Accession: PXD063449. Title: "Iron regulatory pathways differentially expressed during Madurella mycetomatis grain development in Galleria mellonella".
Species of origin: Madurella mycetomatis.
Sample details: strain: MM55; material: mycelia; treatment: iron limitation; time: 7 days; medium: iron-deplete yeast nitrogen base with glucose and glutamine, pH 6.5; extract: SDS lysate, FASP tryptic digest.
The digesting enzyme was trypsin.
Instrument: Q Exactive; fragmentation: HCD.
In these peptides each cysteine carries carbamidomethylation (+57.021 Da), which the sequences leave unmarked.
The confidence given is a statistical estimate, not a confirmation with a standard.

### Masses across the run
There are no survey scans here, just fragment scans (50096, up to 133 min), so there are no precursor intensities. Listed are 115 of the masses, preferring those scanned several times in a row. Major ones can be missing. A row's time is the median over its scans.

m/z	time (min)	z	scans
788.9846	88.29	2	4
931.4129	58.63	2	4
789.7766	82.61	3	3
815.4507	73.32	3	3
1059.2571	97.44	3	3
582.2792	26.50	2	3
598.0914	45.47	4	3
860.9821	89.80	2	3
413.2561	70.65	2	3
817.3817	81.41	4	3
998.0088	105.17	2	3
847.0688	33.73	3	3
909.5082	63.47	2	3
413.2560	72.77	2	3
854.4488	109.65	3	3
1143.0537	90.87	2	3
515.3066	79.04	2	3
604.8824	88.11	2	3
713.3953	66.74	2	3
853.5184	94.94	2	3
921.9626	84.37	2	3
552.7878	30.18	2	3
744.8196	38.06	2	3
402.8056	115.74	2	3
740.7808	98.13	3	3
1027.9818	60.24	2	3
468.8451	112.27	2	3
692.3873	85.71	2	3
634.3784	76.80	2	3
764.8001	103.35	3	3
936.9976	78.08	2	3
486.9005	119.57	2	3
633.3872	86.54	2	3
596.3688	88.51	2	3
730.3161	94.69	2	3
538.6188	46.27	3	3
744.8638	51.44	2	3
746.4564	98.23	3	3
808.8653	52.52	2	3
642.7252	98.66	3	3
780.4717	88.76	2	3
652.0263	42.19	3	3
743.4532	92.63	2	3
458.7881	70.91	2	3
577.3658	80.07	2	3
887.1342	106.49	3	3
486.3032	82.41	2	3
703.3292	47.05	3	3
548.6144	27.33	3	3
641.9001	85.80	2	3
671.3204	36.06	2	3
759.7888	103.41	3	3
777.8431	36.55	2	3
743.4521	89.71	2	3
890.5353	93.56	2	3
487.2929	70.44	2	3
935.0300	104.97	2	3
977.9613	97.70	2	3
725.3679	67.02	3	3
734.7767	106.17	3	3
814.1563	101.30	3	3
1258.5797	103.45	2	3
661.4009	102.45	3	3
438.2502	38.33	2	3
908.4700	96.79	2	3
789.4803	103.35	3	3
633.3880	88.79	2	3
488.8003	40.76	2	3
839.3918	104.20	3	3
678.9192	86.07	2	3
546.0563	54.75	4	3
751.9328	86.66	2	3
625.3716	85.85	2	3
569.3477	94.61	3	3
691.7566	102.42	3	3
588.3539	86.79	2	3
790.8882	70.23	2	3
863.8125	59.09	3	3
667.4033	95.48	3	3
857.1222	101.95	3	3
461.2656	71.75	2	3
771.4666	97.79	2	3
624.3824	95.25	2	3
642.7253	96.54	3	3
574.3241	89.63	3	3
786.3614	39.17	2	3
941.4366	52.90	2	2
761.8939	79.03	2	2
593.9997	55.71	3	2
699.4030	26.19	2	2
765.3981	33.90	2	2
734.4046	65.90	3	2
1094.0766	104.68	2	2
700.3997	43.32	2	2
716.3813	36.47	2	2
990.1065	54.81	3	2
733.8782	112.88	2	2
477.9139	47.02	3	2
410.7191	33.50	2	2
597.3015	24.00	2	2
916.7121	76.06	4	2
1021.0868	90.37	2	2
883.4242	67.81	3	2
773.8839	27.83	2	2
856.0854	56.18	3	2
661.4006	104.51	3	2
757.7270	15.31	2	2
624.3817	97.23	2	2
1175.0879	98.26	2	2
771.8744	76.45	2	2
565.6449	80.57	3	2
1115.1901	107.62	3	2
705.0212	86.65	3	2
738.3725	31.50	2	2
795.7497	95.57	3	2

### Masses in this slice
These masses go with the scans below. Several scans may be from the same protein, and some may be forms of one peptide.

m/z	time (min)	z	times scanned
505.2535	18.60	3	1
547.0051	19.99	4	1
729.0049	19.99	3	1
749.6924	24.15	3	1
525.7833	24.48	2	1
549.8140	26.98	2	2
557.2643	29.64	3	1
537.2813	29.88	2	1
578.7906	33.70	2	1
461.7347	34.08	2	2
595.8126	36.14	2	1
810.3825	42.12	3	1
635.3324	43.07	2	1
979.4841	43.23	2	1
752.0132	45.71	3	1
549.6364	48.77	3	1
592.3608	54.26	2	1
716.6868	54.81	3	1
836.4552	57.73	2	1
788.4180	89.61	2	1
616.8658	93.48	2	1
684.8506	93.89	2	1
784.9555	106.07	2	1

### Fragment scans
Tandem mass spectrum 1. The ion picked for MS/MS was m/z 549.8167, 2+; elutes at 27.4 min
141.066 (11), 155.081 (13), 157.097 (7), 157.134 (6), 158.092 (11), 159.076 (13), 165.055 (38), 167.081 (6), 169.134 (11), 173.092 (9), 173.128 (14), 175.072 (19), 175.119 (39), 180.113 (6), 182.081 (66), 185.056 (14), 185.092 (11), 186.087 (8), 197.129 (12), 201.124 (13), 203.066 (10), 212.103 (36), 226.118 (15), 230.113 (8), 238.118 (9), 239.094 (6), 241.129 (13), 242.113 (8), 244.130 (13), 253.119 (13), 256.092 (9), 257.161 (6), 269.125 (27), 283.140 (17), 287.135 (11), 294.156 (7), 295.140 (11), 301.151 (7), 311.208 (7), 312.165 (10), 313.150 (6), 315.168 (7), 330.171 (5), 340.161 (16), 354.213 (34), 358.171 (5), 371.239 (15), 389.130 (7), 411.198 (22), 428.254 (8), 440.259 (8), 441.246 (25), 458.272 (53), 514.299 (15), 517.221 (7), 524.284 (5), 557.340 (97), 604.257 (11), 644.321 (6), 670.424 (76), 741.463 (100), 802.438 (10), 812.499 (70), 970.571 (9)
Assignments: {"141.07": "int GT-H2O", "155.08": "int TA-H2O", "157.10": "int SP-CO", "158.09": "a3", "159.08": "int GT", "167.08": "int SP-H2O", "169.13": "int PV-CO", "173.09": "int TA", "175.12": "y1", "185.09": "int SP", "186.09": "b3", "197.13": "int PV", "212.10": "int AGT-H2O", "226.12": "int TAA-H2O", "230.11": "int AGT", "244.13": "int TAA", "257.16": "y2-NH3", "269.13": "b4-H2O", "287.14": "b4", "301.15": "int AGTA", "340.16": "b5-H2O", "354.21": "y3-NH3", "358.17": "b5", "371.24": "y3", "411.20": "b6-H2O", "440.26": "y4-H2O", "441.25": "y4-NH3", "458.27": "y4", "524.28": "b7-H2O", "557.34": "y5", "670.42": "y6", "741.46": "y7", "812.50": "y8", "970.57": "y10"}
First choice: GAGTAAIVSPVR (99%)

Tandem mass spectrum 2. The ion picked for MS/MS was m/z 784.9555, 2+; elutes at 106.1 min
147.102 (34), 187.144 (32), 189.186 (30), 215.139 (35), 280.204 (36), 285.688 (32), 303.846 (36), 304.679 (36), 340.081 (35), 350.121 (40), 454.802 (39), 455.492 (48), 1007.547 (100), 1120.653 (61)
Assignments: {"187.14": "a2", "215.14": "b2", "1007.55": "b11", "1120.65": "b12"}
First choice: TLGVNPPGSALLFVIA (25%)

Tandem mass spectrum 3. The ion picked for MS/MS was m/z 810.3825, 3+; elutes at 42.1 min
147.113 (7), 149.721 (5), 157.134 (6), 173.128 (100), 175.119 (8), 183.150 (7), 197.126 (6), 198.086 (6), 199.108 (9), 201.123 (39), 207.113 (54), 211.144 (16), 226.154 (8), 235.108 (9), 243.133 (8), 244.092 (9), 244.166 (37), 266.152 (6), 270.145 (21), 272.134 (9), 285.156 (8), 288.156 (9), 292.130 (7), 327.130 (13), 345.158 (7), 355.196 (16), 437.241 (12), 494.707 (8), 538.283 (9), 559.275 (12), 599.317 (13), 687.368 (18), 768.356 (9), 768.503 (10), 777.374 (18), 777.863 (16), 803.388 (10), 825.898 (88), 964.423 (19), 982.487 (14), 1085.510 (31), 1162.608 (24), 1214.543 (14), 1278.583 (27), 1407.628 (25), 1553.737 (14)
Assignments: {"147.11": "y1", "173.13": "a2", "183.15": "int PL-CO", "201.12": "b2", "207.11": "int SF-CO", "211.14": "int PL", "226.15": "y2-H2O", "235.11": "int SF", "243.13": "int LE", "244.17": "y2", "270.15": "b3-H2O", "288.16": "b3", "292.13": "int SFG", "355.20": "y3-H2O", "437.24": "int EPPL", "559.28": "y5", "687.37": "y6", "777.37": "y14^2", "825.90": "y15^2", "1085.51": "y10", "1553.74": "y14"}
First choice: SISFGGTEPPLEEGPEDKADEPK (90%)

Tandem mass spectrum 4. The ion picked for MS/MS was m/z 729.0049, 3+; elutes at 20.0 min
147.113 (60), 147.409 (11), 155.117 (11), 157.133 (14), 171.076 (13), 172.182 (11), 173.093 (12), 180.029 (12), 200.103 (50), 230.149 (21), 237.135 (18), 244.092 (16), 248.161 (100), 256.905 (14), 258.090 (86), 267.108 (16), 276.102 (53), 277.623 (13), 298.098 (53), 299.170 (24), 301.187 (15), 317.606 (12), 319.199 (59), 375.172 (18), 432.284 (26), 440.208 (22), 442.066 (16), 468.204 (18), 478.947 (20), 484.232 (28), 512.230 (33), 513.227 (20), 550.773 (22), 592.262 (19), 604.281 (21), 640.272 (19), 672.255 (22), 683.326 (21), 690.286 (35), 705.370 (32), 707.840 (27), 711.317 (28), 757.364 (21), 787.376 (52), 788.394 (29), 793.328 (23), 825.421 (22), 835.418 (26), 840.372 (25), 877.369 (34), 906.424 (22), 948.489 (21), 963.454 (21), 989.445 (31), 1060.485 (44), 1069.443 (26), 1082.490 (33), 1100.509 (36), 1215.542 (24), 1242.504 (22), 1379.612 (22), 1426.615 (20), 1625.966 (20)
Assignments: {"147.11": "y1", "173.09": "int AT", "230.15": "y2-H2O", "237.14": "int VH", "248.16": "y2", "258.09": "b3-H2O", "267.11": "int HE", "276.10": "b3", "298.10": "int HC", "301.19": "y3-H2O", "319.20": "y3", "375.17": "b4", "432.28": "y4", "468.20": "int HCGL", "484.23": "a5", "512.23": "b5", "550.77": "y10^2", "672.26": "b6", "705.37": "y7", "757.36": "y14^2", "877.37": "b16^2", "963.45": "y9", "1082.49": "y10-H2O", "1100.51": "y10", "1215.54": "y11"}
First choice: GSMVHCGLKDHEESGEIATK (99%)

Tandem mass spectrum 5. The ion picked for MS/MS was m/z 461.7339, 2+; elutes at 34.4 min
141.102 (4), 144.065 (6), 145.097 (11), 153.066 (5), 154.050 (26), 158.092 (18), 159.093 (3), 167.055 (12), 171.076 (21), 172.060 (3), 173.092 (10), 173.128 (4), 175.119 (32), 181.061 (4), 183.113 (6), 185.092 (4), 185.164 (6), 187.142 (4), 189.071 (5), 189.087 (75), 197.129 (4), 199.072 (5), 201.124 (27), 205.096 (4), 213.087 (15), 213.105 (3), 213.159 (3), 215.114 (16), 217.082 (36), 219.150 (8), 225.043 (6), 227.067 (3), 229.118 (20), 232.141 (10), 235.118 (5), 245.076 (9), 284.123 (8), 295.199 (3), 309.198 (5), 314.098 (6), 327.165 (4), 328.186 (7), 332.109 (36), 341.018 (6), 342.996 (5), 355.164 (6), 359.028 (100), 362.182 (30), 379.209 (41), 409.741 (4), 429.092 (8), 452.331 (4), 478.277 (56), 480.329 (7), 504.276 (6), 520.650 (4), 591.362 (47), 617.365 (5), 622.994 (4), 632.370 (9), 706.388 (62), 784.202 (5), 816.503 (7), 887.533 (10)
Assignments: {"158.09": "y1-NH3", "175.12": "y1", "185.16": "int LV-CO", "189.09": "a2", "199.07": "b2-H2O", "201.12": "int DL-CO", "205.10": "int FG", "213.16": "int LV", "215.11": "y2-NH3", "217.08": "b2", "227.07": "int ED-H2O", "229.12": "int DL", "232.14": "y2", "245.08": "int ED", "314.10": "b3-H2O", "328.19": "int DLV", "332.11": "b3", "362.18": "y3-NH3", "379.21": "y3", "478.28": "y4", "591.36": "y5", "706.39": "y6"}
First choice: SEDLVFGR (99%)

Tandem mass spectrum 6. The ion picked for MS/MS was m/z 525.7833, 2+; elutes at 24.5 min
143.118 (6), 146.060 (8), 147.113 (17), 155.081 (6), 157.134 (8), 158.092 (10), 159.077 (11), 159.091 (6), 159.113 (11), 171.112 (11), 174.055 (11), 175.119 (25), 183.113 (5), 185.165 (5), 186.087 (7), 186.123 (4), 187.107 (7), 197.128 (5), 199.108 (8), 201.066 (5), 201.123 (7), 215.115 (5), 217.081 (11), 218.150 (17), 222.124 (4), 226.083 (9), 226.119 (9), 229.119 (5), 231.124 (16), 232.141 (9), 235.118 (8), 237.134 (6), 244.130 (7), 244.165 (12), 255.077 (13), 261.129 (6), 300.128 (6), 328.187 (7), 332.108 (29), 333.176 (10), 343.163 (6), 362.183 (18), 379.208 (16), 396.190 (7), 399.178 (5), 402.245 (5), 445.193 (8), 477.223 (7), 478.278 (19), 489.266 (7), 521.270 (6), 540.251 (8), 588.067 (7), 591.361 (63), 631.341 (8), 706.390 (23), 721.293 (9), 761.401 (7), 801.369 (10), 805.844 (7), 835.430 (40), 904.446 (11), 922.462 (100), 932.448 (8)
Relative to scan 5, this peptide measures about 128.10 Da heavier. Recurring here: scan 5's y1, y2, y3, y4, y5 and y6.
Assignments: {"158.09": "y1-NH3", "175.12": "y1", "199.11": "b2-NH3", "201.12": "int DL-CO", "215.12": "y2-NH3", "217.08": "int SE", "229.12": "int DL", "232.14": "y2", "328.19": "int DLV", "332.11": "int SED", "362.18": "y3-NH3", "379.21": "y3", "445.19": "int SEDL", "478.28": "y4", "591.36": "y5", "706.39": "y6", "835.43": "y7", "904.45": "y8-H2O", "922.46": "y8"}
First choice: KSEDLVFGR (99%)

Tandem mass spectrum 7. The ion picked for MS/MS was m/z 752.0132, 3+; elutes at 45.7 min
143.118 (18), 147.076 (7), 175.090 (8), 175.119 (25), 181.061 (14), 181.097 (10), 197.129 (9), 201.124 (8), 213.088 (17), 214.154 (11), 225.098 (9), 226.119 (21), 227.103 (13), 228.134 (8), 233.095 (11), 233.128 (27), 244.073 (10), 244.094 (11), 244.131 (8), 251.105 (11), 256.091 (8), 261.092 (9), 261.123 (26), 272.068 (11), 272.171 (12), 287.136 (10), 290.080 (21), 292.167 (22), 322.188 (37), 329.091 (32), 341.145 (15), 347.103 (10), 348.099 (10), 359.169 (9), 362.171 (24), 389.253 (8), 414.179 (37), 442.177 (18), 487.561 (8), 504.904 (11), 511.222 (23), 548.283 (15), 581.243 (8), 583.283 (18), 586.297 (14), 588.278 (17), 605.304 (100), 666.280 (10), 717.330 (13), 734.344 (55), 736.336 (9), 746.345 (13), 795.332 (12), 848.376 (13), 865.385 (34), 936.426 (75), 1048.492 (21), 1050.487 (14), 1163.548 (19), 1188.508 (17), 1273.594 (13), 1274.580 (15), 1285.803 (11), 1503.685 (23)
Assignments: {"175.12": "y1", "213.09": "int PD", "226.12": "y3^2", "227.10": "int PE", "228.13": "int GGI", "233.10": "int ME-CO", "244.09": "int DQ", "261.09": "int ME", "272.07": "b2-H2O", "290.08": "b2", "292.17": "int YK", "322.19": "y2", "329.09": "b3-H2O", "341.15": "int PDQ", "347.10": "b3", "442.18": "b4-H2O", "548.28": "y4", "588.28": "y5-NH3", "605.30": "y5", "734.34": "y6", "746.35": "prec-NH3^3", "865.39": "y7", "936.43": "y8", "1163.55": "y11", "1188.51": "b11-NH3", "1273.59": "y12-H2O", "1274.58": "y12-NH3", "1503.69": "y14"}
First choice: ECGIYKPDQGGIAMEGPEFR (99%)

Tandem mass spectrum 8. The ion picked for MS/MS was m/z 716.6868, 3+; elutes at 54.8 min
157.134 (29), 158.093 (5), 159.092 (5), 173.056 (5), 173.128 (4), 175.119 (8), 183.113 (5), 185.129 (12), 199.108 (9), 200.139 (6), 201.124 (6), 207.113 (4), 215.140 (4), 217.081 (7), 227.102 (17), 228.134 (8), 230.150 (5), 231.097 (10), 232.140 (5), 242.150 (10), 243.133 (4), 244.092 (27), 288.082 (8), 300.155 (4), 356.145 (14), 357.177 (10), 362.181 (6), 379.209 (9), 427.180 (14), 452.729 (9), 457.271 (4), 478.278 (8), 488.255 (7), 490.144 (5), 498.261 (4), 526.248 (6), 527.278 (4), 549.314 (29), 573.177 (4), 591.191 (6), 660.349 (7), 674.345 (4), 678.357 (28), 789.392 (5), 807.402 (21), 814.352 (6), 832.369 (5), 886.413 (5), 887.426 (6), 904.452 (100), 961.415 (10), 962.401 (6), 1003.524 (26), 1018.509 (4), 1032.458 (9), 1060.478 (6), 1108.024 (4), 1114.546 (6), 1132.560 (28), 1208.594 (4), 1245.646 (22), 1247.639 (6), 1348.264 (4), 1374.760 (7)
Assignments: {"157.13": "a2", "158.09": "y1-NH3", "173.06": "int N(+0.98)G", "175.12": "y1", "185.13": "b2", "199.11": "int PE-CO", "215.14": "int LE-CO", "217.08": "int DT", "227.10": "int PE", "230.15": "int TK", "232.14": "y2", "243.13": "int LE", "244.09": "int AN(+0.98)G", "288.08": "int N(+0.98)GD", "300.16": "b3", "356.15": "int PEE", "357.18": "b4", "362.18": "y3-NH3", "379.21": "y3", "427.18": "int PEEA", "452.73": "y8^2", "478.28": "y4", "526.25": "int PEEAV", "549.31": "y5", "660.35": "y6-H2O", "678.36": "y6", "789.39": "y7-H2O", "807.40": "y7", "887.43": "y8-NH3", "904.45": "y8", "1003.52": "y9", "1114.55": "y10-H2O", "1132.56": "y10", "1245.65": "y11"}
First choice: LAN(+0.98)GDSDTKLEVPEEAVFGR (90%)

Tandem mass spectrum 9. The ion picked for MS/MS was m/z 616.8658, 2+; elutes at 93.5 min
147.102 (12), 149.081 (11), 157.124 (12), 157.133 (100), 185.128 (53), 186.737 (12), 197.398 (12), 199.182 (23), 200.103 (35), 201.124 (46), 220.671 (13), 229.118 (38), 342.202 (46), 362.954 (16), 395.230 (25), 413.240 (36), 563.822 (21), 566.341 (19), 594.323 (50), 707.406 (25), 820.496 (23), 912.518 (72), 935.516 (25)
Assignments: {"157.13": "a2", "185.13": "b2", "200.10": "int AQ", "201.12": "int ID-CO", "229.12": "int ID", "342.20": "int LID", "395.23": "y3", "413.24": "b4", "594.32": "y5", "707.41": "y6", "820.50": "y7", "935.52": "y8"}
First choice: ALIDLIAQFTK (99%)

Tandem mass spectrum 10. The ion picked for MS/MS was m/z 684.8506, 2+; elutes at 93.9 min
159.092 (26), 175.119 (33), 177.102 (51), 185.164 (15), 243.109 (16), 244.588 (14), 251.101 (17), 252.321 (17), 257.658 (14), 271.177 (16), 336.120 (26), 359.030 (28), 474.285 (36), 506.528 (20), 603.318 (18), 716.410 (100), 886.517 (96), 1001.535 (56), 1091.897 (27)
Assignments: {"159.09": "imm. W", "175.12": "y1", "177.10": "a2", "271.18": "y2-NH3", "336.12": "int YDG", "474.29": "y3", "603.32": "y4", "716.41": "y5", "886.52": "y7", "1001.54": "y8"}
First choice: GFYDGILEWIR (99%)

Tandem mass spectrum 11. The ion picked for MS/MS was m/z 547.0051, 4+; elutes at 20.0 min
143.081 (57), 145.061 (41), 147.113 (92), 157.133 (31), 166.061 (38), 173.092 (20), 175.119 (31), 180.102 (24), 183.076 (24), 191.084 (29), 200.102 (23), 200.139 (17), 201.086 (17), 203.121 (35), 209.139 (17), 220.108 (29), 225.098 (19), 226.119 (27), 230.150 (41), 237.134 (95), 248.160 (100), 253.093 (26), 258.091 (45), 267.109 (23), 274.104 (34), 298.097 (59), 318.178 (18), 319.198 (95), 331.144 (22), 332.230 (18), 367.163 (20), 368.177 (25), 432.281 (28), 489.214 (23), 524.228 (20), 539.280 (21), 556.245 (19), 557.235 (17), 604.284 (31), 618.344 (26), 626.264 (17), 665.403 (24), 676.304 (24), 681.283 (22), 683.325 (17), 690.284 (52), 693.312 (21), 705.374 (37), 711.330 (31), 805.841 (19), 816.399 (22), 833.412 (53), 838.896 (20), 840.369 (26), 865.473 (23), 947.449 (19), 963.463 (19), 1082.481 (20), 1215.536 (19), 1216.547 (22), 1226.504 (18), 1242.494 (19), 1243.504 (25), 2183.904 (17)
The same neutral mass as scan 4, in a different charge state and at about the same time. Shared peaks include that scan's y1, y2, y3, y4, y7 and y9.
Assignments: {"145.06": "b2", "147.11": "y1", "230.15": "y2-H2O", "248.16": "y2", "258.09": "b3-H2O", "274.10": "int ESG", "319.20": "y3", "331.14": "int CGL", "368.18": "int MVH", "432.28": "y4", "604.28": "y16^3", "618.34": "y6", "676.30": "b12^2", "705.37": "y7", "963.46": "y9"}
First choice: GSMVHCGLKDHEESGEIATK (99%)

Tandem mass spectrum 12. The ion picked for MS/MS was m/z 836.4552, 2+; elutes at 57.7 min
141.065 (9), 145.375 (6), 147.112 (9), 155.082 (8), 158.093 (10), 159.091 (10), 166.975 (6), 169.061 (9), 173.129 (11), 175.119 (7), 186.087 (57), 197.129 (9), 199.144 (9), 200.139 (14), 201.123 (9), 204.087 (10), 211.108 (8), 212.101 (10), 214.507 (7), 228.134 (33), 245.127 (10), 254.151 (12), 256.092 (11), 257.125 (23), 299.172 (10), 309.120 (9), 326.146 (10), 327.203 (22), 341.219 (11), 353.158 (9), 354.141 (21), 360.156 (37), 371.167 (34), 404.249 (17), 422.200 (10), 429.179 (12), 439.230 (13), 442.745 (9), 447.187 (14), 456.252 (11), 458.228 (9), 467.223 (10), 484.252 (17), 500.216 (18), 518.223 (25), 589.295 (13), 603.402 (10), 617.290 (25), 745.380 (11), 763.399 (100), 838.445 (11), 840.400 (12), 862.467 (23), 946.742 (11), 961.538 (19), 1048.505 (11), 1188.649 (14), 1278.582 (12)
Assignments: {"147.11": "y1", "158.09": "a2", "169.06": "b2-NH3", "186.09": "b2", "197.13": "int VP", "199.14": "int VV", "200.14": "int NI-CO", "228.13": "int NI", "245.13": "int PF", "257.13": "b3", "299.17": "int ANI", "327.20": "int NIV", "341.22": "int IVQ", "353.16": "b4-H2O", "354.14": "b4-NH3", "360.16": "int PFD", "371.17": "b4", "404.25": "y4", "447.19": "int PFDS", "467.22": "b5-NH3", "484.25": "b5", "518.22": "int PFDSA", "617.29": "int PFDSAV", "763.40": "y7", "862.47": "y8", "961.54": "y9"}
First choice: ANANIVQVVPFDSAVK (99%)

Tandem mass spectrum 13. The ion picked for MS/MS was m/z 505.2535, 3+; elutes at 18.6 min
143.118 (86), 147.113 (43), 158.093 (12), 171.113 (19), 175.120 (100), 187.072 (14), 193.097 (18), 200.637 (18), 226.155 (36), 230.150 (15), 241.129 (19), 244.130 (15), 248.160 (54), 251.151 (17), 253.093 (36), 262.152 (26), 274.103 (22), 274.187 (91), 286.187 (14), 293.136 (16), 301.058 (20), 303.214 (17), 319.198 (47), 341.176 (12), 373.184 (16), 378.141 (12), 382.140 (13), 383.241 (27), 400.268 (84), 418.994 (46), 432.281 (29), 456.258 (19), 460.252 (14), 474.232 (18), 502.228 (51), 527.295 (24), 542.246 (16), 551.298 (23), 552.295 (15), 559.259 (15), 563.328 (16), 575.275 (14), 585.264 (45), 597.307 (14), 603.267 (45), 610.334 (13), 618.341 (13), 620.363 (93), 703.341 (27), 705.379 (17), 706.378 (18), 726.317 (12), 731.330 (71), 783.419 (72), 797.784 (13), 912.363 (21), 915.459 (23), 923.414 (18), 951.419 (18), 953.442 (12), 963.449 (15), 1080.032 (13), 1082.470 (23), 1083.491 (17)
Against scan 11, the neutral mass is about 671.25 Da lighter. Shared peaks include that scan's y1, y2, y3, y4, y6, y7 and y9.
Assignments: {"143.12": "a2", "147.11": "y1", "171.11": "b2", "230.15": "y2-H2O", "248.16": "y2", "274.10": "int ESG", "319.20": "y3", "432.28": "y4", "542.25": "y10-NH3^2", "551.30": "b5", "618.34": "y6", "705.38": "y7", "953.44": "b9", "963.45": "y9", "1082.47": "b10", "1083.49": "y10-NH3"}
First choice: GLKDHEESGEIATK (99%)

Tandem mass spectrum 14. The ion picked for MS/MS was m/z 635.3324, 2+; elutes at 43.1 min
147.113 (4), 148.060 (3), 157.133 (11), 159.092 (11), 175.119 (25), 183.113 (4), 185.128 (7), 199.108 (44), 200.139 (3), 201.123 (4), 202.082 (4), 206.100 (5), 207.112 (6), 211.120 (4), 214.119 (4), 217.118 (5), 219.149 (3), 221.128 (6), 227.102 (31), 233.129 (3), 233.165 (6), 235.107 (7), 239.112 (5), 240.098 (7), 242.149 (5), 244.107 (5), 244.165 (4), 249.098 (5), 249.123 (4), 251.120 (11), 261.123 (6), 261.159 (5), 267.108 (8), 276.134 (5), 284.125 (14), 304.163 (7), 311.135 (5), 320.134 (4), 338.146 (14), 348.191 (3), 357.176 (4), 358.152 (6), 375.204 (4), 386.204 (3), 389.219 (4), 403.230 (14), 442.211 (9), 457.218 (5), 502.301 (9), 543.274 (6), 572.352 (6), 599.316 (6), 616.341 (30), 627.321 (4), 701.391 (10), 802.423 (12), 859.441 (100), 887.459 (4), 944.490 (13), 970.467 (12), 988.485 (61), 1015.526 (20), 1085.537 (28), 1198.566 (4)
Assignments: {"157.13": "a2", "159.09": "imm. W", "175.12": "y1", "185.13": "b2", "199.11": "int PE-CO", "214.12": "int NV", "227.10": "int PE", "244.11": "int GW", "284.13": "int PEG", "304.16": "y2", "358.15": "int GWN", "386.20": "y3-NH3", "403.23": "y3", "457.22": "int GWNV", "502.30": "y4", "543.27": "y9^2", "599.32": "y5-NH3", "616.34": "y5", "802.42": "y6", "859.44": "y7", "970.47": "y8-H2O", "988.49": "y8", "1085.54": "y9"}
First choice: LAPEGWNVVER (99%)

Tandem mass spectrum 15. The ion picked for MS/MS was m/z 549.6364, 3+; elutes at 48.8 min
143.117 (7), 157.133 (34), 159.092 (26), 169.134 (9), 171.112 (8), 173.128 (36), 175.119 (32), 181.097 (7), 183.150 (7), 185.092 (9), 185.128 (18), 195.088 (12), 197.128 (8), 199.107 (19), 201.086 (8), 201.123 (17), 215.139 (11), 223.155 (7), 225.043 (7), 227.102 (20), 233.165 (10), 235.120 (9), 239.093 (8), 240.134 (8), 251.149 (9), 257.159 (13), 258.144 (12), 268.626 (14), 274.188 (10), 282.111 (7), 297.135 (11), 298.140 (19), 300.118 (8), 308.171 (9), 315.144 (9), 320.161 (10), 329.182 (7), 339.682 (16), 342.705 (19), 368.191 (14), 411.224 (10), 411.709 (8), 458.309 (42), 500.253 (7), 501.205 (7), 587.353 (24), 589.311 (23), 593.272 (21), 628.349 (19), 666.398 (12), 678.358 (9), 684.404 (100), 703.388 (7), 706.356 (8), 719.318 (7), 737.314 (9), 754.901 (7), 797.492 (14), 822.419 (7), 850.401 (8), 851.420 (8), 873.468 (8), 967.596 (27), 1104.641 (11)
Assignments: {"175.12": "y1", "257.16": "y2-NH3", "274.19": "y2", "282.11": "int PDS-H2O", "298.14": "int PEA", "300.12": "int PDS", "308.17": "int HGI", "342.71": "y6^2", "411.22": "int IPEA", "458.31": "y4", "587.35": "y5", "593.27": "int PDSVHG", "666.40": "y6-H2O", "678.36": "b14-H2O^2", "684.40": "y6", "703.39": "y13^2", "719.32": "b8-H2O", "737.31": "b8", "797.49": "y7", "850.40": "b9", "967.60": "y9", "1104.64": "y10"}
First choice: SGPDSVHGIIPEALVR (90%)

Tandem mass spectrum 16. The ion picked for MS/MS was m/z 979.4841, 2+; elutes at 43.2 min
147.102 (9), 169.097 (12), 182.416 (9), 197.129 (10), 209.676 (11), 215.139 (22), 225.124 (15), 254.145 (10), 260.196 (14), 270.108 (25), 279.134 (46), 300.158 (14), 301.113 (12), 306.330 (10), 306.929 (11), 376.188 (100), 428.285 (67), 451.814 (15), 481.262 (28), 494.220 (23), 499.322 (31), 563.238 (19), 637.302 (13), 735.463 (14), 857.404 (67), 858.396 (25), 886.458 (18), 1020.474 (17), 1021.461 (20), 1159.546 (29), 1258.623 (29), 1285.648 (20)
Assignments: {"215.14": "a2", "225.12": "b2-H2O", "260.20": "y2", "300.16": "b3", "301.11": "int NDA", "428.29": "y4", "499.32": "y5", "886.46": "y9", "1159.55": "y12", "1258.62": "y13"}
First choice: ELGETVAVTGDGTNDAPALK (90%)

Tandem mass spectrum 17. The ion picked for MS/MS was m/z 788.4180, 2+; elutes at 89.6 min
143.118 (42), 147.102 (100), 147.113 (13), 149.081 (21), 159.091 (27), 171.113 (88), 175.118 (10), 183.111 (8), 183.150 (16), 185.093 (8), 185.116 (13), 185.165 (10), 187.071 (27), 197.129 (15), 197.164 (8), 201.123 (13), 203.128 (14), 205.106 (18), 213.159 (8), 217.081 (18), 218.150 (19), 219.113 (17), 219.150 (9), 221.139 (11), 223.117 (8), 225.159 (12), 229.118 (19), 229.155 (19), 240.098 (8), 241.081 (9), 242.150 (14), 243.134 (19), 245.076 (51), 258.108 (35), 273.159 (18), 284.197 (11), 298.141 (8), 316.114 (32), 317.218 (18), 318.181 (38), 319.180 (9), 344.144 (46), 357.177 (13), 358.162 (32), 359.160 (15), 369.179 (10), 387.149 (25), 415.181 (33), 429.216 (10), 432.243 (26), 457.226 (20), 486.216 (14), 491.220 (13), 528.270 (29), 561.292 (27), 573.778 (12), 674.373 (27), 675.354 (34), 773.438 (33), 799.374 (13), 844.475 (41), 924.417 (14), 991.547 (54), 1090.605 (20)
Assignments: {"143.12": "a2", "147.11": "y1", "171.11": "b2", "201.12": "y2-NH3", "218.15": "y2", "242.15": "b3", "258.11": "int AAD", "284.20": "int AVL", "316.11": "int ADE", "317.22": "y3", "318.18": "int VFA", "344.14": "int DEV", "357.18": "b4", "358.16": "int LED", "387.15": "int AADE", "415.18": "int ADEV", "432.24": "y4", "457.23": "int VLED", "486.22": "b5", "561.29": "y5", "674.37": "y6", "773.44": "y7", "844.48": "y8", "991.55": "y9", "1090.61": "y10"}
First choice: VAADEVFAVLEDVAK (99%)

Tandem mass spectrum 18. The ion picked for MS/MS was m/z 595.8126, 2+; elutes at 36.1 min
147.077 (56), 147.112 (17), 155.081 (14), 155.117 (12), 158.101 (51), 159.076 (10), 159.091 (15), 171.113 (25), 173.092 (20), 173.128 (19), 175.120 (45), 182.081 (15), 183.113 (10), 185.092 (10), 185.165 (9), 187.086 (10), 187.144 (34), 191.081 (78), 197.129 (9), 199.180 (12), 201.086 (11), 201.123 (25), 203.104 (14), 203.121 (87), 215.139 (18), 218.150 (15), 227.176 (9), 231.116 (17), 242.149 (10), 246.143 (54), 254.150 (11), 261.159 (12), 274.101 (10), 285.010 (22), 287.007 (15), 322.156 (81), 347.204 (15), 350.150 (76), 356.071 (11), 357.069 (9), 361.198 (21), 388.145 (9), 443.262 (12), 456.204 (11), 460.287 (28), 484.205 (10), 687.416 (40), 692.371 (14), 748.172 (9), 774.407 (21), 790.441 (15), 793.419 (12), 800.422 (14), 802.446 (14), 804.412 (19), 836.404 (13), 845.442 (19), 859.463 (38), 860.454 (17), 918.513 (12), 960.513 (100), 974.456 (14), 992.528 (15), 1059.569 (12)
Assignments: {"175.12": "y1", "203.12": "a2", "231.12": "b2", "274.10": "int TGD", "347.20": "y3", "388.15": "int TGDN", "443.26": "y4-NH3", "460.29": "y4", "687.42": "y6", "802.45": "y7", "859.46": "y8", "960.51": "y9", "1059.57": "y10"}
First choice: MVTGDNILTAR (99%)

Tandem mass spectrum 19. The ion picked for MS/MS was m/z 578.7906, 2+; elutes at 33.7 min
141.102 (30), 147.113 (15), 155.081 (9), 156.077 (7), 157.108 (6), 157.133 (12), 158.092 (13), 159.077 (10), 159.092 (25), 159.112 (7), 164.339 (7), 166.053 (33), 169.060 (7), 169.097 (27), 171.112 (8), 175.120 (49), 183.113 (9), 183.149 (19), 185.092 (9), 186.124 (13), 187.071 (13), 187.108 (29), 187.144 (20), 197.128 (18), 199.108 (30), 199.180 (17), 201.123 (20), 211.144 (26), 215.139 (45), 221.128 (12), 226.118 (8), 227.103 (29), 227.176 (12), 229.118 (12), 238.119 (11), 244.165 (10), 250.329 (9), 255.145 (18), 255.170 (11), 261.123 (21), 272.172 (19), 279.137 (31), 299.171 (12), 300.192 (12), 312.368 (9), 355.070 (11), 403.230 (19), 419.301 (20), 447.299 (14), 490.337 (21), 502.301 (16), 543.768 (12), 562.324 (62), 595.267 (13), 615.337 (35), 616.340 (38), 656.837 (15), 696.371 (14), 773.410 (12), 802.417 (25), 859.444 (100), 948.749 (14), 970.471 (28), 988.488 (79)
Compared with scan 14, this peptide measures about 113.08 Da lighter. The peaks in common include that scan's y1, y3, y4, y5, y6, y7 and y8.
Assignments: {"141.10": "a2", "157.11": "y1-H2O", "158.09": "y1-NH3", "159.09": "imm. W", "169.10": "b2", "175.12": "y1", "403.23": "y3", "502.30": "y4", "616.34": "y5", "802.42": "y6", "859.44": "y7", "970.47": "y8-H2O", "988.49": "y8"}
First choice: APEGWNVVER (99%)

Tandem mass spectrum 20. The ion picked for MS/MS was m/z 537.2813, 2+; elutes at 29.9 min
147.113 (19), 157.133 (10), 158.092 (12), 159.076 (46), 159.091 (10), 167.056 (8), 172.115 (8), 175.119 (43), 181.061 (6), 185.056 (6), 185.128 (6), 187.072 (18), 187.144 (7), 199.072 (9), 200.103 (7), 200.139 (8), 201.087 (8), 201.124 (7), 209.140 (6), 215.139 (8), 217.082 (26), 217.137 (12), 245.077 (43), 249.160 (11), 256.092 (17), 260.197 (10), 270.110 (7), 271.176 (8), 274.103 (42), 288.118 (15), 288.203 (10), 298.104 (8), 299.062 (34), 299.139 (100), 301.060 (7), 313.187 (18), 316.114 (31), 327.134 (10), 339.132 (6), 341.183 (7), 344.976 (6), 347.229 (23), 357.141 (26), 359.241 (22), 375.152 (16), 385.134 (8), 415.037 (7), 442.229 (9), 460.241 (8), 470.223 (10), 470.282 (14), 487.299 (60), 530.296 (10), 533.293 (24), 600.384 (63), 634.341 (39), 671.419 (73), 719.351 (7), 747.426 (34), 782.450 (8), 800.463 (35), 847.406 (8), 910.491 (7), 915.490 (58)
Assignments: {"157.13": "int AI-CO", "158.09": "y1-NH3", "159.08": "b2", "175.12": "y1", "185.13": "int AI", "187.07": "int AD", "200.10": "int QA", "201.09": "int EA", "217.08": "int DE-CO", "245.08": "int DE", "256.09": "b3-H2O", "271.18": "y2-NH3", "274.10": "b3", "288.20": "y2", "298.10": "int ADE-H2O", "313.19": "int AIQ", "316.11": "int ADE", "359.24": "y3", "385.13": "b4-H2O", "442.23": "int EAIQ", "487.30": "y4", "600.38": "y5", "671.42": "y6", "782.45": "y7-H2O", "800.46": "y7", "915.49": "y8"}
First choice: SADEAIQALR (99%)

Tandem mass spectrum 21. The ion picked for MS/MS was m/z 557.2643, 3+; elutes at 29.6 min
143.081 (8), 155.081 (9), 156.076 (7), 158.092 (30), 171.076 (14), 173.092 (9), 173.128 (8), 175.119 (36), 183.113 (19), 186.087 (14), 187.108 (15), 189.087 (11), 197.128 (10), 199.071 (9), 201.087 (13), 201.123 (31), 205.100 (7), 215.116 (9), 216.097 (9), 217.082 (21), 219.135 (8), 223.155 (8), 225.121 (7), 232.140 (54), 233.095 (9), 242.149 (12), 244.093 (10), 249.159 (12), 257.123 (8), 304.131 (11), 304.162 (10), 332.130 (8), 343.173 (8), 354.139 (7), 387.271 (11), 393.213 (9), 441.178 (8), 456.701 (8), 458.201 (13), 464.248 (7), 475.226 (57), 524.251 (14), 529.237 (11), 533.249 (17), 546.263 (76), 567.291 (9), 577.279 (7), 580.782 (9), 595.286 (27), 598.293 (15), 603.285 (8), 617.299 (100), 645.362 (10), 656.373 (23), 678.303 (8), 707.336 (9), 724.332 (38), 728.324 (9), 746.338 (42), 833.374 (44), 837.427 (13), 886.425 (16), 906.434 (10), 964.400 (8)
Assignments: {"143.08": "int AA", "158.09": "y1-NH3", "173.09": "int AE-CO", "173.13": "int LS-CO", "175.12": "y1", "183.11": "int LS-H2O", "186.09": "int AN", "189.09": "int SE-CO", "199.07": "int SE-H2O", "201.09": "int AE", "201.12": "int LS", "205.10": "int TM-CO", "215.12": "y2-NH3", "216.10": "int NE-CO", "217.08": "int SE", "232.14": "y2", "233.10": "int TM", "244.09": "int NE", "257.12": "int AAN", "304.13": "int TMA", "343.17": "y3-H2O", "393.21": "b3", "458.20": "y4-NH3", "475.23": "y4", "524.25": "b4", "529.24": "y5-NH3", "546.26": "y5", "567.29": "a5", "577.28": "b5-H2O", "595.29": "b5", "598.29": "b11^2", "617.30": "y6", "724.33": "b6", "728.32": "y7-H2O", "746.34": "y7", "833.37": "y8", "906.43": "b8-H2O"}
First choice: KYTMAELSEAANEGR (99%)

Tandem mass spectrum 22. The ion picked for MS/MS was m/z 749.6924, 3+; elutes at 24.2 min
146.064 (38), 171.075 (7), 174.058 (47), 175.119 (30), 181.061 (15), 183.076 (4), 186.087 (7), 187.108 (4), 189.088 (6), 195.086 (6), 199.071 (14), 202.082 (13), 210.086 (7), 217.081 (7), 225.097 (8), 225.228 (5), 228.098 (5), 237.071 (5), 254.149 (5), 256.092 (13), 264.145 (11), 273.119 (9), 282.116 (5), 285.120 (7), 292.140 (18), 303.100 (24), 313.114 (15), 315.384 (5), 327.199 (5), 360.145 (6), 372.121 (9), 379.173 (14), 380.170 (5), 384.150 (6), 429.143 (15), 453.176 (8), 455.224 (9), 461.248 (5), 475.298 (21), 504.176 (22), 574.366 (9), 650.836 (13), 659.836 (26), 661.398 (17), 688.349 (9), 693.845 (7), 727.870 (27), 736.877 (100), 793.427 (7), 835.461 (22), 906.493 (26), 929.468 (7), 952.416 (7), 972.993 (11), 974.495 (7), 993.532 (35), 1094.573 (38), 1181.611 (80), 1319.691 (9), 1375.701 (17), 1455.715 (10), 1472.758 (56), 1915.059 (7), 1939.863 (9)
Assignments: {"146.06": "a1", "171.08": "int ST-H2O", "174.06": "b1", "175.12": "y1", "186.09": "int GGA", "187.11": "int SV", "189.09": "int ST", "195.09": "int GH", "199.07": "int ES-H2O", "202.08": "int SGG", "217.08": "int ES", "225.10": "int HS", "273.12": "int SGGA", "292.14": "int PGH", "303.10": "b2", "372.12": "b3-H2O", "379.17": "int PGHS", "429.14": "b4-H2O", "475.30": "y4", "504.18": "b5", "574.37": "y5", "650.84": "y13-H2O^2", "659.84": "y13^2", "661.40": "y6", "688.35": "y14^2", "727.87": "y15-H2O^2", "736.88": "y15^2", "793.43": "y16^2", "835.46": "y8", "906.49": "y9", "929.47": "y20^2", "972.99": "y21^2", "993.53": "y10", "1094.57": "y11", "1181.61": "y12", "1375.70": "y14", "1455.72": "y15-NH3", "1472.76": "y15"}
First choice: (+42.01)-MESGGASLPGHSTSASSSVATKR (99%)

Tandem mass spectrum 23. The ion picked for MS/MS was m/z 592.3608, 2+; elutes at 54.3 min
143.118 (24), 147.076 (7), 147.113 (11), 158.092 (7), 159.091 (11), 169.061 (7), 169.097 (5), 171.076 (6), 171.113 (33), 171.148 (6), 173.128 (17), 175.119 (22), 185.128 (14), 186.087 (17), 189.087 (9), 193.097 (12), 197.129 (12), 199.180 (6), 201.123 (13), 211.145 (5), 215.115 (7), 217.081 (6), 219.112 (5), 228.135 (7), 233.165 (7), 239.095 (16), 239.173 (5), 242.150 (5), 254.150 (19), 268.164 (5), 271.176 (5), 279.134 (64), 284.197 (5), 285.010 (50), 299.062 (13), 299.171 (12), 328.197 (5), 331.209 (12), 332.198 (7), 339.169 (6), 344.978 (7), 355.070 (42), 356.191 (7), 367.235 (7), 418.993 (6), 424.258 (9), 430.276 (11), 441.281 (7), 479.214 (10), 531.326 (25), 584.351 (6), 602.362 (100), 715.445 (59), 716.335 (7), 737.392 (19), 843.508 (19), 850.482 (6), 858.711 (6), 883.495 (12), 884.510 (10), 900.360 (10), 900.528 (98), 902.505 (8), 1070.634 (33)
Assignments: {"143.12": "a2", "158.09": "y1-NH3", "171.11": "b2", "175.12": "y1", "228.14": "b3", "242.15": "int GLA", "271.18": "y2-NH3", "299.17": "int GGLA", "328.20": "y3-NH3", "584.35": "y5-H2O", "602.36": "y5", "715.45": "y6", "843.51": "y8", "1070.63": "y11"}
First choice: LGGLAGLEKGLR (75%) / LGGLAGIEKGLR (15%)
Leucine and isoleucine cannot be told apart here.

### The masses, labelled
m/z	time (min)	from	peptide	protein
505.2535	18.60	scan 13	GLKDHEESGEIATK	Branched-chain-amino-acid aminotransferase (A0A175W2R0)
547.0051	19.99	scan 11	GSMVHCGLKDHEESGEIATK	Branched-chain-amino-acid aminotransferase (A0A175W2R0)
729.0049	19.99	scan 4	GSMVHCGLKDHEESGEIATK	Branched-chain-amino-acid aminotransferase (A0A175W2R0)
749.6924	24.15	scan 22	(+42.01)-MESGGASLPGHSTSASSSVATKR	Cytokinin riboside 5'-monophosphate phosphoribohydrolase LOG1 (A0A175W4B7)
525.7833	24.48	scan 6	KSEDLVFGR	Branched-chain-amino-acid aminotransferase (A0A175W2R0)
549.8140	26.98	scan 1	GAGTAAIVSPVR	Branched-chain-amino-acid aminotransferase (A0A175W2R0)
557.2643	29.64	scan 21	KYTMAELSEAANEGR	Branched-chain-amino-acid aminotransferase (A0A175W2R0)
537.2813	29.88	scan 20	SADEAIQALR	Cytokinin riboside 5'-monophosphate phosphoribohydrolase LOG1 (A0A175W4B7)
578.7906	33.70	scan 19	APEGWNVVER	Branched-chain-amino-acid aminotransferase (A0A175W2R0)
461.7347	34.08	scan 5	SEDLVFGR	Branched-chain-amino-acid aminotransferase (A0A175W2R0)
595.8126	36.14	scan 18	MVTGDNILTAR	Calcium-transporting ATPase (A0A175W4E8)
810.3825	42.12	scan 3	SISFGGTEPPLEEGPEDKADEPK	Calcium-transporting ATPase (A0A175W4E8)
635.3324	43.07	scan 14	LAPEGWNVVER	Branched-chain-amino-acid aminotransferase (A0A175W2R0)
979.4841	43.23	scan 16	ELGETVAVTGDGTNDAPALK	Calcium-transporting ATPase (A0A175W4E8)
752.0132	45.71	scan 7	ECGIYKPDQGGIAMEGPEFR	Calcium-transporting ATPase (A0A175W4E8)
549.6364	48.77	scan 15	SGPDSVHGIIPEALVR	Cytokinin riboside 5'-monophosphate phosphoribohydrolase LOG1 (A0A175W4B7)
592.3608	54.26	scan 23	LGGLAGLEKGLR (I or L uncertain)	Calcium-transporting ATPase (A0A175W4E8)
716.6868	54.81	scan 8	LAN(+0.98)GDSDTKLEVPEEAVFGR	Cytokinin riboside 5'-monophosphate phosphoribohydrolase LOG1 (A0A175W4B7)
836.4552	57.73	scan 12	ANANIVQVVPFDSAVK	Calcium-transporting ATPase (A0A175W4E8)
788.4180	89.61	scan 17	VAADEVFAVLEDVAK	Calcium-transporting ATPase (A0A175W4E8)
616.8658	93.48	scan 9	ALIDLIAQFTK	Branched-chain-amino-acid aminotransferase (A0A175W2R0)
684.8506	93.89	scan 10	GFYDGILEWIR	Cytokinin riboside 5'-monophosphate phosphoribohydrolase LOG1 (A0A175W4B7)
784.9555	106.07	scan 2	TLGVNPPGSALLFVIA (only a guess)	Branched-chain-amino-acid aminotransferase (A0A175W2R0), if the peptide is right

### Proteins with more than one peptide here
- Scans 1, 4, 5, 6, 9, 11, 13, 14, 19 and 21: 9 peptides of Branched-chain-amino-acid aminotransferase (MMYC01_205524, A0A175W2R0). These scans cover residues 65-73, 158-168, 324-349, 355-366 and 372-391 of its 412 residues. Scan 2 may belong here too.
- Scans 3, 7, 12, 16, 17, 18 and 23: 7 peptides of Calcium-transporting ATPase (MMYC01_205437, A0A175W4E8). These scans cover residues 89-100, 323-337, 519-541, 612-627, 760-770, 775-794 and 828-847 of its 1217 residues.
- Scans 8, 10, 15, 20 and 22: 5 peptides of Cytokinin riboside 5'-monophosphate phosphoribohydrolase LOG1 (MMYC01_201434, A0A175W4B7). These scans cover residues 1-23, 79-94, 105-124, 187-197 and 218-227 of its 243 residues.